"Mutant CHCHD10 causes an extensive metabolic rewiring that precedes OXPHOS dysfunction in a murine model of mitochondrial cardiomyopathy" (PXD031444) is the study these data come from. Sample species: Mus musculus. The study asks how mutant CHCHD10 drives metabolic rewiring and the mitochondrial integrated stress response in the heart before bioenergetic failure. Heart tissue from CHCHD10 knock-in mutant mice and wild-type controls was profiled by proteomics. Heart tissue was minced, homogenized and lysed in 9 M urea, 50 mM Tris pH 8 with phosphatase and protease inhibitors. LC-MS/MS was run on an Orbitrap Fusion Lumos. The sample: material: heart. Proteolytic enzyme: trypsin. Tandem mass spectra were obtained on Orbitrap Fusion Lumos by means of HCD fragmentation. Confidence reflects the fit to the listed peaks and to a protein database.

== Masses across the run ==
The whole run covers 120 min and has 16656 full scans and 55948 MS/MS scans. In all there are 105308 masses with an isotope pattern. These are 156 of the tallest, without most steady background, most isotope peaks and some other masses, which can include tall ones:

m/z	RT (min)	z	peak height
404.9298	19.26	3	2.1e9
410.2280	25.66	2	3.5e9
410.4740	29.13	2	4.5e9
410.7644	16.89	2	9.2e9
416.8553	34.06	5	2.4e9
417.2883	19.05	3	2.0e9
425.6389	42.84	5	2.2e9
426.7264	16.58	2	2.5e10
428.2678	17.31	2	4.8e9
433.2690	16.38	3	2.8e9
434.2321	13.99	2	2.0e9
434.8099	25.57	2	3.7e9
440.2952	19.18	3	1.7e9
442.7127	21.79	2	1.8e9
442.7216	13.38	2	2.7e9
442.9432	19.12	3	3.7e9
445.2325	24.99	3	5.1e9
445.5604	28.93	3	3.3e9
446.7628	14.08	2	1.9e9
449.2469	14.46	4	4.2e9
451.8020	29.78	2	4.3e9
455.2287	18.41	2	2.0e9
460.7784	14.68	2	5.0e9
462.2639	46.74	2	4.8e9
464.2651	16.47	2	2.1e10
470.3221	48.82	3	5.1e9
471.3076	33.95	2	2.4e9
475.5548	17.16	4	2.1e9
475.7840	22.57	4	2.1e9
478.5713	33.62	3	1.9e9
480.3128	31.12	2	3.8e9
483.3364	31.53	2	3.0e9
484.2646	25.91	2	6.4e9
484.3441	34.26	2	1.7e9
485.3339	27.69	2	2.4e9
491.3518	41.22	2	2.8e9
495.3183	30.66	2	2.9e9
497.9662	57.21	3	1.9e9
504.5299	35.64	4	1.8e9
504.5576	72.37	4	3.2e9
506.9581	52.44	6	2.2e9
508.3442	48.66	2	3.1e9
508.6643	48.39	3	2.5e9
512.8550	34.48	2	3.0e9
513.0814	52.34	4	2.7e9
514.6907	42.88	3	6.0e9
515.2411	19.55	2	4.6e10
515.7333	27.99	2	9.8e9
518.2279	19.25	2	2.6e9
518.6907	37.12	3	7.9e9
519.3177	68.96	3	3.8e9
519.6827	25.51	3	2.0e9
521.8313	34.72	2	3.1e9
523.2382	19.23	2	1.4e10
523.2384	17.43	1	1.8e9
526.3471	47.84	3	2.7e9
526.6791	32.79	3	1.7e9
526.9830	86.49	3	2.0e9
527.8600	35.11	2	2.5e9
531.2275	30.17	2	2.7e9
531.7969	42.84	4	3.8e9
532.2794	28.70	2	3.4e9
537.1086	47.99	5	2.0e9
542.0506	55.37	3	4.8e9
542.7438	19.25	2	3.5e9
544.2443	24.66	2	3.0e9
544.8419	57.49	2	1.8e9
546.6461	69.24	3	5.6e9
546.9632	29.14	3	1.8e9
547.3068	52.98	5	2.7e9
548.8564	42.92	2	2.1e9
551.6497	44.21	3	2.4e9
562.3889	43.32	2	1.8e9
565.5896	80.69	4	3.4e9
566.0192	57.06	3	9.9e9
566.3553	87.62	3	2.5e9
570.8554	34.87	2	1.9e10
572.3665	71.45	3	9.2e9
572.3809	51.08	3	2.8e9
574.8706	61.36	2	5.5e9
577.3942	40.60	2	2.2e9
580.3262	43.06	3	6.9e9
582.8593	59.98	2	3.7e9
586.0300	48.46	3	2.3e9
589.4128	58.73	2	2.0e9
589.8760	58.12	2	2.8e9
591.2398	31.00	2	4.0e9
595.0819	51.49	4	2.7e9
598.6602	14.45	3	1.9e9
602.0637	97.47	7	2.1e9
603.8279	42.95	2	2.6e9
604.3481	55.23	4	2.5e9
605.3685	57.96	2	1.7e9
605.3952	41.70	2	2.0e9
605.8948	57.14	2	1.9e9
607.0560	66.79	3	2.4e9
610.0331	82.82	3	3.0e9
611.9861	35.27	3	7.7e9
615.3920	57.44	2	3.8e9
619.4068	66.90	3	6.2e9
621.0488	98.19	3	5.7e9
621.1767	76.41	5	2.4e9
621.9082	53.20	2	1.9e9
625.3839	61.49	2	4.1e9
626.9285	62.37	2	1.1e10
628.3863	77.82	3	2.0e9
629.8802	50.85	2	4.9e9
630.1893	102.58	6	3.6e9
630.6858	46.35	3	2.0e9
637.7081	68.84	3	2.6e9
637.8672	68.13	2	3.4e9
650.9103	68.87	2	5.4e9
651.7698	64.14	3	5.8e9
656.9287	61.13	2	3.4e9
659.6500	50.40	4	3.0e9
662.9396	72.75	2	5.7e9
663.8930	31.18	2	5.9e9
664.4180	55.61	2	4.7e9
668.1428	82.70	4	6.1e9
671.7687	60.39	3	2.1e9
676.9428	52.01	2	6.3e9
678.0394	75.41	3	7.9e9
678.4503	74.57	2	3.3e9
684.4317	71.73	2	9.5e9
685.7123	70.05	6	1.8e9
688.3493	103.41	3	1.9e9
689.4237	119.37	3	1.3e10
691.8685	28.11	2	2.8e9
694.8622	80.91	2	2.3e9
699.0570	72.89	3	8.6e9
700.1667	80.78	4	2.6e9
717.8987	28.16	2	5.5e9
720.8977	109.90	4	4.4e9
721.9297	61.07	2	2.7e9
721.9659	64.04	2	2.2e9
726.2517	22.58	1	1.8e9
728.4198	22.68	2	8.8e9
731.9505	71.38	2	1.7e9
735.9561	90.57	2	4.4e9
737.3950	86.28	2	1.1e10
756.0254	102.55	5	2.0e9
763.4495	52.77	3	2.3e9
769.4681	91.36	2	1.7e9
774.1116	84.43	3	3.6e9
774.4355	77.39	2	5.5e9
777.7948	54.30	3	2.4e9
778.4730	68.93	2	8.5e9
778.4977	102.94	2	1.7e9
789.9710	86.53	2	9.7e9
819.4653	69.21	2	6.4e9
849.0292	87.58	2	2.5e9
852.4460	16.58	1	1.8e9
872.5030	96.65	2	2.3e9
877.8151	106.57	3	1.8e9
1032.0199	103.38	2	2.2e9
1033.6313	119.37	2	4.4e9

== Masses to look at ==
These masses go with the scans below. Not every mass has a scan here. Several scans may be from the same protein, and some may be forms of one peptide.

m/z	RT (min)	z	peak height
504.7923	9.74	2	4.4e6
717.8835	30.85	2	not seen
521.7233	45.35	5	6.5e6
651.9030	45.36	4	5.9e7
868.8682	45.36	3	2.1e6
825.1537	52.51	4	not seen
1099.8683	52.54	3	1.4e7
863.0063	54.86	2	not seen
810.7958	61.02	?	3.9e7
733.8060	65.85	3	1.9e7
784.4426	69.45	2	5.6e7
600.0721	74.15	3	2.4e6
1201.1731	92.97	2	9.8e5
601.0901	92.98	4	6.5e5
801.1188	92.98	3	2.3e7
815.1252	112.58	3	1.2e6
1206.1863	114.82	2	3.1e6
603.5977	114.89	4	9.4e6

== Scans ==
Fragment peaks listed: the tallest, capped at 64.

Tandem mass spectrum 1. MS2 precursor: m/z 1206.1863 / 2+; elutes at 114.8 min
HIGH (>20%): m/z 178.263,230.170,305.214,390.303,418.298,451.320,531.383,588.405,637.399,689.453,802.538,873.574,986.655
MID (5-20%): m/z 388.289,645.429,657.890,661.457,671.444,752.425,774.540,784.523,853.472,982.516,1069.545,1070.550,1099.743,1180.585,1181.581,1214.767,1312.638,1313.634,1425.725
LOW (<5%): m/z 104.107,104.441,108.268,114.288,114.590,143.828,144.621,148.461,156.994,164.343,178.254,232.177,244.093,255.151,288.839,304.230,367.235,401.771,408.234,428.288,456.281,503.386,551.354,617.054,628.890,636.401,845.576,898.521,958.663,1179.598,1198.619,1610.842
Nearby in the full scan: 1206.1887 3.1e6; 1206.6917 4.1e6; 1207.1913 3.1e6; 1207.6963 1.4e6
Match: [+304.2071]-ILGTLALIDQSETDWK[+304.2071] (prob. 99%)
Protein: Inorganic pyrophosphatase 2, mitochondrial (Ppa2, Q91VM9)
Ion assignments: 451.320 -> y1, 637.399 -> y2, 752.425 -> y3, 853.472 -> y4, 982.516 -> y5, 1069.545 -> y6, 1312.638 -> y8, 1425.725 -> y9, 418.298 -> b1, 531.383 -> b2, 588.405 -> b3, 689.453 -> b4, 802.538 -> b5, 873.574 -> b6, 986.655 -> b7, 1099.743 -> b8, 1214.767 -> b9, 1179.598 -> y7-18, 1180.585 -> y7-17, 671.444 -> b4-18, 784.523 -> b5-18, 390.303 -> a1, 503.386 -> a2, 661.457 -> a4, 774.540 -> a5, 845.576 -> a6, 958.663 -> a7, 244.093 -> internal DQ, 305.214 -> tag ion, 1070.550 -> y6 13C, 1181.581 -> y7-17 13C, 1313.634 -> y8 13C

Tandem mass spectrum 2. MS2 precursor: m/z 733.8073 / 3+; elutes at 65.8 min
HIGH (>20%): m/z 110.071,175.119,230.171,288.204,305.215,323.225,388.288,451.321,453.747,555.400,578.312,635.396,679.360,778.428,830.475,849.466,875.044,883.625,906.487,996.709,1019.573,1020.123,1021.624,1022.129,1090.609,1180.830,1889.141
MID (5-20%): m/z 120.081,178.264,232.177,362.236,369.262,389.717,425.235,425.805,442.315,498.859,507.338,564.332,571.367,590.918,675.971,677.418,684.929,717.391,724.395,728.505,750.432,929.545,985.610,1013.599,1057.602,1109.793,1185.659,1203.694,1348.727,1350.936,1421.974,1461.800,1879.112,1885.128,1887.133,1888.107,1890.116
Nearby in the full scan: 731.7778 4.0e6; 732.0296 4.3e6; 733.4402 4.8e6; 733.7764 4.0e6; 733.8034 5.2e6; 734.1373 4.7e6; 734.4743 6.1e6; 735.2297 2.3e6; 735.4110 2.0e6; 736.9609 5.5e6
Match: [+304.2071]-GTDTVAGIALIK[+304.2071]K[+304.2071] (prob. 90%)
Protein: Nicotinamide phosphoribosyltransferase (Nampt, Q99KQ4)
Ion assignments: 451.321 -> y1, 883.625 -> y2, 442.315 -> y2^2+, 996.709 -> y3, 498.859 -> y3^2+, 1109.793 -> y4, 555.400 -> y4^2+, 1180.830 -> y5, 590.918 -> y5^2+, 1350.936 -> y7, 675.971 -> y7^2+, 1421.974 -> y8, 362.236 -> b1, 578.312 -> b3, 679.360 -> b4, 778.428 -> b5, 849.466 -> b6, 906.487 -> b7, 1019.573 -> b8, 1090.609 -> b9, 1203.694 -> b10, 875.044 -> b12^2+, 750.432 -> a5, 305.215 -> tag ion

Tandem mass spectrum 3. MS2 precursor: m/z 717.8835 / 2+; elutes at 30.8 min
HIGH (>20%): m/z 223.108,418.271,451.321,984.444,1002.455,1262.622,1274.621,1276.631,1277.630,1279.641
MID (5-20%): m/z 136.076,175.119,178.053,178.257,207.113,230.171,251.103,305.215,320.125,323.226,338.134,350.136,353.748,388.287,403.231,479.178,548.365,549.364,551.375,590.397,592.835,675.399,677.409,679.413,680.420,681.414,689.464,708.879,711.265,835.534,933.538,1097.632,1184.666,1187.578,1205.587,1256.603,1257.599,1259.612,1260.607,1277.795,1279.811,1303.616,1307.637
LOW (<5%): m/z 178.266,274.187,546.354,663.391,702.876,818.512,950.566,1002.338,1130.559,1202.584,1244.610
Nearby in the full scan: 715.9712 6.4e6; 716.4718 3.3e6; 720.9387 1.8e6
Match: SYSFDEVRK[+304.2071] (prob. 99%)
Protein: Nicotinamide phosphoribosyltransferase (Nampt, Q99KQ4)
Ion assignments: 451.321 -> y1, 835.534 -> y4, 418.271 -> y4^2+, 950.566 -> y5, 1097.632 -> y6, 1184.666 -> y7, 592.835 -> y7^2+, 251.103 -> b2, 338.134 -> b3, 984.444 -> b8, 590.397 -> y2-17, 689.464 -> y3-17, 818.512 -> y4-17, 933.538 -> y5-17, 320.125 -> b3-18, 711.265 -> b6-18, 223.108 -> a2, 708.879 -> prec-18^2+, 350.136 -> internal SFD, 479.178 -> internal SFDE, 136.076 -> Y immonium, 305.215 -> tag ion

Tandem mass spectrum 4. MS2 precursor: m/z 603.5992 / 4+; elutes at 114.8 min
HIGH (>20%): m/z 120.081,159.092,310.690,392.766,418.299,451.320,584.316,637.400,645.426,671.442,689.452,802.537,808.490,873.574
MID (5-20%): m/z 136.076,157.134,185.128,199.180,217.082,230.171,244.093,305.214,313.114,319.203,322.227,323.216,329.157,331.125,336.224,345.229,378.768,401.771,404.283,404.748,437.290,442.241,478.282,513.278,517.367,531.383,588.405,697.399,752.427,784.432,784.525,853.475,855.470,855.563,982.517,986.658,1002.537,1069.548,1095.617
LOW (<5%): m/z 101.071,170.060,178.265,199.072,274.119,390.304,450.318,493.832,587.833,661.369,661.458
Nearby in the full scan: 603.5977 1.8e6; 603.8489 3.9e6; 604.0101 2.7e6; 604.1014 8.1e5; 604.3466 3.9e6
The same neutral mass as scan 1, at another charge and at about the same time. Recurring here: scan 1's b6, b7, y1, y2, y3, y4, y5 and y6.
Match: [+304.2071]-ILGTLALIDQSETDWK[+304.2071] (prob. 99%)
Protein: Inorganic pyrophosphatase 2, mitochondrial (Ppa2, Q91VM9)
Ion assignments: 451.320 -> y1, 637.400 -> y2, 319.203 -> y2^2+, 752.427 -> y3, 853.475 -> y4, 982.517 -> y5, 1069.548 -> y6, 418.299 -> b1, 531.383 -> b2, 588.405 -> b3, 689.452 -> b4, 802.537 -> b5, 873.574 -> b6, 986.658 -> b7, 310.690 -> y2-17^2+, 671.442 -> b4-18, 784.525 -> b5-18, 855.563 -> b6-18, 390.304 -> a1, 661.458 -> a4, 157.134 -> internal LA-28, 185.128 -> internal LA, 199.072 -> internal SE-18, 217.082 -> internal SE, 244.093 -> internal DQ, 313.114 -> internal DQS-18, 331.125 -> internal DQS, 101.071 -> Q immonium, 159.092 -> W immonium, 305.214 -> tag ion

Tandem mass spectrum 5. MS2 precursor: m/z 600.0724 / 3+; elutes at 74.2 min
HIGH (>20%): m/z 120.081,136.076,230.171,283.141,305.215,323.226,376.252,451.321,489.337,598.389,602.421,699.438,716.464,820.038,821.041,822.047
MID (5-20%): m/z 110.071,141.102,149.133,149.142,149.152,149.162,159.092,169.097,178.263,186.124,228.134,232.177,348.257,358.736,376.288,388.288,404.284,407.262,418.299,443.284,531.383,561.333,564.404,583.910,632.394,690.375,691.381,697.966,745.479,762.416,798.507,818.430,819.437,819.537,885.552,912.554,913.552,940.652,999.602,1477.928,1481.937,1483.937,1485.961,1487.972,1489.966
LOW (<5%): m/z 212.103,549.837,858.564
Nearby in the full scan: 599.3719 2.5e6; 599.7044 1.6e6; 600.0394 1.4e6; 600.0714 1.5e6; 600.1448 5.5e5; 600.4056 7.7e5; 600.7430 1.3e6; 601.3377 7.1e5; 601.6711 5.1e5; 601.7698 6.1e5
Match: [+304.2071]-VLDILGK[+304.2071]K[+304.2071] (prob. 90%)
Protein: Nicotinamide phosphoribosyltransferase (Nampt, Q99KQ4)
Ion assignments: 451.321 -> y1, 940.652 -> y3, 583.910 -> y5^2+, 697.966 -> y7^2+, 404.284 -> b1, 632.394 -> b3, 745.479 -> b4, 858.564 -> b5, 376.288 -> a1, 305.215 -> tag ion
Likely also present: [+304.2071]-ALINPANVTFK[+304.2071], 3+, precursor 599.37. Ions: 489.337 -> b2, 598.389 -> y2, 602.421 -> b3, 699.438 -> y3, 716.464 -> b4, 798.507 -> y4, 912.554 -> y5

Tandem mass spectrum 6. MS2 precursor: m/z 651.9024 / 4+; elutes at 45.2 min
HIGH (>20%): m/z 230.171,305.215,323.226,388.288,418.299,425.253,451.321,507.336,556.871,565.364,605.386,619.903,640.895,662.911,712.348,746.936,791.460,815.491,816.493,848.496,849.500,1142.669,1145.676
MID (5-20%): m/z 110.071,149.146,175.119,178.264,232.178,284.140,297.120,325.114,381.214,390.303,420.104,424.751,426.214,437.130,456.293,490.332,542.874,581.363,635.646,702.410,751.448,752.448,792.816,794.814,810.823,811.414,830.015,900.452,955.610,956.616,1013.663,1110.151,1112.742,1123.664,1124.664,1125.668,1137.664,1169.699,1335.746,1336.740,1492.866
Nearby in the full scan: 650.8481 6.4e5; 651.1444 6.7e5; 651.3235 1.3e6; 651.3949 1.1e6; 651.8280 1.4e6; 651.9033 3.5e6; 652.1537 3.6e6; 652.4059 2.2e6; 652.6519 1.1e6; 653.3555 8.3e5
Match: [+304.2071]-LYK[+304.2071]VPDGK[+304.2071]PENK[+304.2071] (prob. 99%)
Protein: Inorganic pyrophosphatase 2, mitochondrial (Ppa2, Q91VM9)
Ion assignments: 451.321 -> y1, 565.364 -> y2, 791.460 -> y4, 640.895 -> y6^2+, 1492.866 -> y8, 746.936 -> y8^2+, 418.299 -> b1, 581.363 -> b2, 1013.663 -> b3, 507.336 -> b3^2+, 1112.742 -> b4, 556.871 -> b4^2+, 662.911 -> b6^2+, 390.303 -> a1, 702.410 -> internal PDGK[+304.2071], 305.215 -> tag ion

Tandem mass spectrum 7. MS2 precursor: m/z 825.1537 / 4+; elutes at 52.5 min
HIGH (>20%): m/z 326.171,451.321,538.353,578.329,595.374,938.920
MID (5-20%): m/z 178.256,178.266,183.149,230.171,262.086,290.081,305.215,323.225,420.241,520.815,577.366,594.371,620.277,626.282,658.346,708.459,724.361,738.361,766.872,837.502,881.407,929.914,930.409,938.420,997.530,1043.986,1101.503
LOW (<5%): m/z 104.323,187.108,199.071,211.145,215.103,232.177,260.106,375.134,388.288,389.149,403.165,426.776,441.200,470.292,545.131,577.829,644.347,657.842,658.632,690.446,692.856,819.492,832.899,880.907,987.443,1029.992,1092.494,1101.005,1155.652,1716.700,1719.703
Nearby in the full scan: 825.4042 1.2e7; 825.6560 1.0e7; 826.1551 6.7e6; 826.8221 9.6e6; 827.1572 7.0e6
Match: [+304.2071]-DK[+304.2071]STDC[+57.0215]C[+57.0215]GDNDPIDVC[+57.0215]EIGSK[+304.2071] (prob. 99%)
Protein: Inorganic pyrophosphatase 2, mitochondrial (Ppa2, Q91VM9)
Ion assignments: 451.321 -> y1, 538.353 -> y2, 595.374 -> y3, 708.459 -> y4, 837.502 -> y5, 997.530 -> y6, 420.241 -> b1, 426.776 -> b2^2+, 470.292 -> b3^2+, 520.815 -> b4^2+, 1155.652 -> b5, 578.329 -> b5^2+, 658.346 -> b6^2+, 738.361 -> b7^2+, 766.872 -> b8^2+, 881.407 -> b10^2+, 938.920 -> b11^2+, 987.443 -> b12^2+, 1043.986 -> b13^2+, 1101.503 -> b14^2+, 577.366 -> y3-18, 690.446 -> y4-18, 819.492 -> y5-18, 929.914 -> b11-18^2+, 930.409 -> b11-17^2+, 1092.494 -> b14-18^2+, 183.149 -> internal PI-28, 187.108 -> internal DV-28, 211.145 -> internal PI, 215.103 -> internal DV, 260.106 -> internal VC[+57.0215], 262.086 -> internal C[+57.0215]E-28, 290.081 -> internal C[+57.0215]E, 326.171 -> internal DPI, 375.134 -> internal DVC[+57.0215], 389.149 -> internal VC[+57.0215]E, 403.165 -> internal C[+57.0215]EI, 441.200 -> internal DPID, 305.215 -> tag ion

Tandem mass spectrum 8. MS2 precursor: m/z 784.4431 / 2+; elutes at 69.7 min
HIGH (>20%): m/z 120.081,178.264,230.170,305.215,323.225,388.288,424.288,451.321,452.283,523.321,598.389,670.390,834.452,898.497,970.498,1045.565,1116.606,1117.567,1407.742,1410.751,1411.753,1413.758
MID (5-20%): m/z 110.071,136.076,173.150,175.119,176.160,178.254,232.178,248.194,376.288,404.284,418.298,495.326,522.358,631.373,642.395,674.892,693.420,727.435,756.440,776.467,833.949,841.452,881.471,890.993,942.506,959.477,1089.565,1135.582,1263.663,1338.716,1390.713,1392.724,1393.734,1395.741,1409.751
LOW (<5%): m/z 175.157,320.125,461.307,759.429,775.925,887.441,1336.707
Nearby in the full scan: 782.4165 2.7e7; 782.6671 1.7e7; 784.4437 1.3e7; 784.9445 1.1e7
Match: [+304.2071]-FAFNGEFK[+304.2071] (prob. 99%)
Protein: Inorganic pyrophosphatase 2, mitochondrial (Ppa2, Q91VM9)
Ion assignments: 451.321 -> y1, 598.389 -> y2, 727.435 -> y3, 898.497 -> y5, 1045.565 -> y6, 1116.606 -> y7, 452.283 -> b1, 523.321 -> b2, 670.390 -> b3, 841.452 -> b5, 970.498 -> b6, 1117.567 -> b7, 881.471 -> y5-17, 424.288 -> a1, 495.326 -> a2, 642.395 -> a3, 942.506 -> a6, 1089.565 -> a7, 775.925 -> prec-17^2+, 120.081 -> F immonium, 305.215 -> tag ion

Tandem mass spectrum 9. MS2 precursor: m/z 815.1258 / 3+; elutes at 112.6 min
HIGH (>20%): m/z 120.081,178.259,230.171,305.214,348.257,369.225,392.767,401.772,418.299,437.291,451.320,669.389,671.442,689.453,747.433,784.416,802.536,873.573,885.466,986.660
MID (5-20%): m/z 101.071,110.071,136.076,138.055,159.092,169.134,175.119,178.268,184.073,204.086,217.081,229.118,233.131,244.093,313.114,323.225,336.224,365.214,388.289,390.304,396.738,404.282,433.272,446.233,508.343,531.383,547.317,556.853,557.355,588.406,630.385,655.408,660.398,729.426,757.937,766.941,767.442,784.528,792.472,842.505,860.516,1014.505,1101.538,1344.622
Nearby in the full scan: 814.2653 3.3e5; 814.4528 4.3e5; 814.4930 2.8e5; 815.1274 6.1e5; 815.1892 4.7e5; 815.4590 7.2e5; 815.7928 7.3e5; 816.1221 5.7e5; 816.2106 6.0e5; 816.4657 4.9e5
Against scan 4, this peptide measures about 31.99 Da heavier. Shared peaks include scan 4's b1, b2, b3, b4, b5, b6, b7 and y1. Shifted by that mass: scan 4's y2 to 669.389, y3 to 784.416, y4 to 885.466, y5 to 1014.505, y6 to 1101.538.
Match: [+304.2071]-ILGTLALIDQSETDW[+31.9898]K[+304.2071] (prob. 90%)
Protein: Inorganic pyrophosphatase 2, mitochondrial (Ppa2, Q91VM9)
Ion assignments: 451.320 -> y1, 669.389 -> y2, 784.416 -> y3, 885.466 -> y4, 1014.505 -> y5, 1101.538 -> y6, 1344.622 -> y8, 418.299 -> b1, 531.383 -> b2, 588.406 -> b3, 689.453 -> b4, 802.536 -> b5, 873.573 -> b6, 986.660 -> b7, 671.442 -> b4-18, 784.528 -> b5-18, 390.304 -> a1, 217.081 -> internal SE, 229.118 -> internal ID, 244.093 -> internal DQ, 101.071 -> Q immonium, 159.092 -> W immonium, 305.214 -> tag ion

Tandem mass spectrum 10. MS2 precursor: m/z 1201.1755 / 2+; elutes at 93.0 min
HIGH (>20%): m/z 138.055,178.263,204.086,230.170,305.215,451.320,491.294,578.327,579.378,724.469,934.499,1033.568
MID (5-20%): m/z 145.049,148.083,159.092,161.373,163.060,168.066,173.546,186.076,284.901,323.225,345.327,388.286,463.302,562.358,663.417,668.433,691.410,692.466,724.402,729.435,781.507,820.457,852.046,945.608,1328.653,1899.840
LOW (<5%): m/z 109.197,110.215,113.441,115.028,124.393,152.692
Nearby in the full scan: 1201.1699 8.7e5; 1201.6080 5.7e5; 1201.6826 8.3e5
Match: [+304.2071]-WSIENVSFGSGGALLQK[+304.2071] (prob. 99%)
Protein: Nicotinamide phosphoribosyltransferase (Nampt, Q99KQ4)
Ion assignments: 451.320 -> y1, 579.378 -> y2, 692.466 -> y3, 491.294 -> b1, 578.327 -> b2, 691.410 -> b3, 820.457 -> b4, 934.499 -> b5, 1033.568 -> b6, 562.358 -> y2-17, 463.302 -> a1, 663.417 -> a3, 159.092 -> W immonium, 305.215 -> tag ion

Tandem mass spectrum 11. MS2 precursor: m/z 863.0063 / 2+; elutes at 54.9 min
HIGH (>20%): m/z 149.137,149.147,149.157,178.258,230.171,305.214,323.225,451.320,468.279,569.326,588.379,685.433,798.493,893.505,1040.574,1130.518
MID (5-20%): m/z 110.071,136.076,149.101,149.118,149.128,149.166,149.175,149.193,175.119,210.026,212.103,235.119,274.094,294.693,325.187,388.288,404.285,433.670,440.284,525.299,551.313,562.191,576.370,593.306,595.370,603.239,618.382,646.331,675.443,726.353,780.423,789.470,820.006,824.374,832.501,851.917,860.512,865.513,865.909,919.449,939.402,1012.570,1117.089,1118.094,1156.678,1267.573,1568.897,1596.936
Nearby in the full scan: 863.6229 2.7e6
Match: [+304.2071]-YTPNIFPHK[+304.2071] (prob. 99%)
Protein: Inorganic pyrophosphatase 2, mitochondrial (Ppa2, Q91VM9)
Ion assignments: 451.320 -> y1, 588.379 -> y2, 685.433 -> y3, 832.501 -> y4, 1156.678 -> y7, 468.279 -> b1, 569.326 -> b2, 780.423 -> b4, 893.505 -> b5, 1040.574 -> b6, 551.313 -> b2-18, 440.284 -> a1, 865.513 -> a5, 325.187 -> internal PNI, 110.071 -> H immonium, 136.076 -> Y immonium, 305.214 -> tag ion

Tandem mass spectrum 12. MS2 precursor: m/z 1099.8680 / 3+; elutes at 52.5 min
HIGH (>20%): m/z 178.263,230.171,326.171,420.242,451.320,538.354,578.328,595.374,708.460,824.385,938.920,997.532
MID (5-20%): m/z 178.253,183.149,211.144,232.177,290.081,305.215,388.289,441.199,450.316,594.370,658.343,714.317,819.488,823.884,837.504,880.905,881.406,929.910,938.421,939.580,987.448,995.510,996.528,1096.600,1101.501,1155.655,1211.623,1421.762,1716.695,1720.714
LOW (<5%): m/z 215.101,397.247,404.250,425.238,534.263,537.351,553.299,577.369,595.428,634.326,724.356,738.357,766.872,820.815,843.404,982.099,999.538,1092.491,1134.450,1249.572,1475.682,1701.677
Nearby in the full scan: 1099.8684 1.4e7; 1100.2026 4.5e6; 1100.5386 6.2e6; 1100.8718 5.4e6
The same neutral mass as scan 7, at another charge and at about the same time. The peaks in common include scan 7's b12^2+, b14^2+, y1, y2, y3, y4, y5 and y6.
Match: [+304.2071]-DK[+304.2071]STDC[+57.0215]C[+57.0215]GDNDPIDVC[+57.0215]EIGSK[+304.2071] (prob. 99%)
Protein: Inorganic pyrophosphatase 2, mitochondrial (Ppa2, Q91VM9)
Ion assignments: 451.320 -> y1, 538.354 -> y2, 595.374 -> y3, 708.460 -> y4, 837.504 -> y5, 997.532 -> y6, 1096.600 -> y7, 1211.623 -> y8, 1421.762 -> y10, 420.242 -> b1, 939.580 -> b3, 1155.655 -> b5, 578.328 -> b5^2+, 658.343 -> b6^2+, 738.357 -> b7^2+, 766.872 -> b8^2+, 824.385 -> b9^2+, 881.406 -> b10^2+, 938.920 -> b11^2+, 987.448 -> b12^2+, 1101.501 -> b14^2+, 577.369 -> y3-18, 819.488 -> y5-18, 929.910 -> b11-18^2+, 1092.491 -> b14-18^2+, 183.149 -> internal PI-28, 211.144 -> internal PI, 215.101 -> internal DV, 290.081 -> internal C[+57.0215]E, 326.171 -> internal DPI, 425.238 -> internal PIDV, 441.199 -> internal DPID, 714.317 -> internal PIDVC[+57.0215]E, 305.215 -> tag ion

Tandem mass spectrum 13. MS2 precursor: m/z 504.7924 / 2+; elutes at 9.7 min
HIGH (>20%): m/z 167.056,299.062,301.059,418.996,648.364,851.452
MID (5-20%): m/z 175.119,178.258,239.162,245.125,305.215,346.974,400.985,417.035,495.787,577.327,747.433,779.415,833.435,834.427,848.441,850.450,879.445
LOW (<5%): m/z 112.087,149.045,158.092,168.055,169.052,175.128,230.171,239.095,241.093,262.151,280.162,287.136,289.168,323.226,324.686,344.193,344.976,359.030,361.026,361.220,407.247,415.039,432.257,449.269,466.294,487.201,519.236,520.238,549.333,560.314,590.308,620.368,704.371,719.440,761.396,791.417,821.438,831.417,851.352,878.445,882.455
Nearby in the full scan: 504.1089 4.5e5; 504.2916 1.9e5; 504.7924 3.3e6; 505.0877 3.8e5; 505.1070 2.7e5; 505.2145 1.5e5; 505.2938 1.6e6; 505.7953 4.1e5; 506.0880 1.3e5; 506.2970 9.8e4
Match: [+304.2071]-GSQAVSR (prob. 99%)
Protein: Basement membrane-specific heparan sulfate proteoglycan core protein (Hspg2, Q3UHH3)
Ion assignments: 175.119 -> y1, 262.151 -> y2, 361.220 -> y3, 432.257 -> y4, 560.314 -> y5, 449.269 -> b2, 577.327 -> b3, 648.364 -> b4, 747.433 -> b5, 158.092 -> y1-17, 245.125 -> y2-17, 344.193 -> y3-17, 549.333 -> a3, 620.368 -> a4, 719.440 -> a5, 495.787 -> prec-18^2+, 112.087 -> R-17 immonium, 305.215 -> tag ion

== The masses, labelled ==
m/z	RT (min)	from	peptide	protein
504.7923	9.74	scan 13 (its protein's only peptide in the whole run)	[+304.2071]-GSQAVSR	Hspg2 (rests on one peptide)
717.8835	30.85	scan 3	SYSFDEVRK[+304.2071]	Nampt
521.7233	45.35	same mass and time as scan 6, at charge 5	[+304.2071]-LYK[+304.2071]VPDGK[+304.2071]PENK[+304.2071]	Ppa2
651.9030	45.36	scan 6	[+304.2071]-LYK[+304.2071]VPDGK[+304.2071]PENK[+304.2071]	Ppa2
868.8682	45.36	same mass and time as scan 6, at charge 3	[+304.2071]-LYK[+304.2071]VPDGK[+304.2071]PENK[+304.2071]	Ppa2
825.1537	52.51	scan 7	[+304.2071]-DK[+304.2071]STDC[+57.0215]C[+57.0215]GDNDPIDVC[+57.0215]EIGSK[+304.2071]	Ppa2
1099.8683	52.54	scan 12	[+304.2071]-DK[+304.2071]STDC[+57.0215]C[+57.0215]GDNDPIDVC[+57.0215]EIGSK[+304.2071]	Ppa2
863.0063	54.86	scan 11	[+304.2071]-YTPNIFPHK[+304.2071]	Ppa2
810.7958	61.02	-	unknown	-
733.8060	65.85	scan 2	[+304.2071]-GTDTVAGIALIK[+304.2071]K[+304.2071]	Nampt
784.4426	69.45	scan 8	[+304.2071]-FAFNGEFK[+304.2071]	Ppa2
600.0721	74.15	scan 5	[+304.2071]-VLDILGK[+304.2071]K[+304.2071]	Nampt
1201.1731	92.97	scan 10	[+304.2071]-WSIENVSFGSGGALLQK[+304.2071]	Nampt
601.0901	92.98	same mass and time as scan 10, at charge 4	[+304.2071]-WSIENVSFGSGGALLQK[+304.2071]	Nampt
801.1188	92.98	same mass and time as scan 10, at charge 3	[+304.2071]-WSIENVSFGSGGALLQK[+304.2071]	Nampt
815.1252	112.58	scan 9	[+304.2071]-ILGTLALIDQSETDW[+31.9898]K[+304.2071]	Ppa2
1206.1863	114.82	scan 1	[+304.2071]-ILGTLALIDQSETDWK[+304.2071]	Ppa2
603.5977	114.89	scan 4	[+304.2071]-ILGTLALIDQSETDWK[+304.2071]	Ppa2

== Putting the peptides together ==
- Scans 1, 4, 6, 7, 8, 9, 11 and 12: 5 peptides of Inorganic pyrophosphatase 2, mitochondrial (Ppa2, Q91VM9). These scans cover residues 123-131, 151-171, 183-198 and 235-254 of its 330 residues.
- Scans 2, 3, 5 and 10: 4 peptides of Nicotinamide phosphoribosyltransferase (Nampt, Q99KQ4). These scans cover residues 217-229, 324-331, 373-389 and 470-478 of its 491 residues.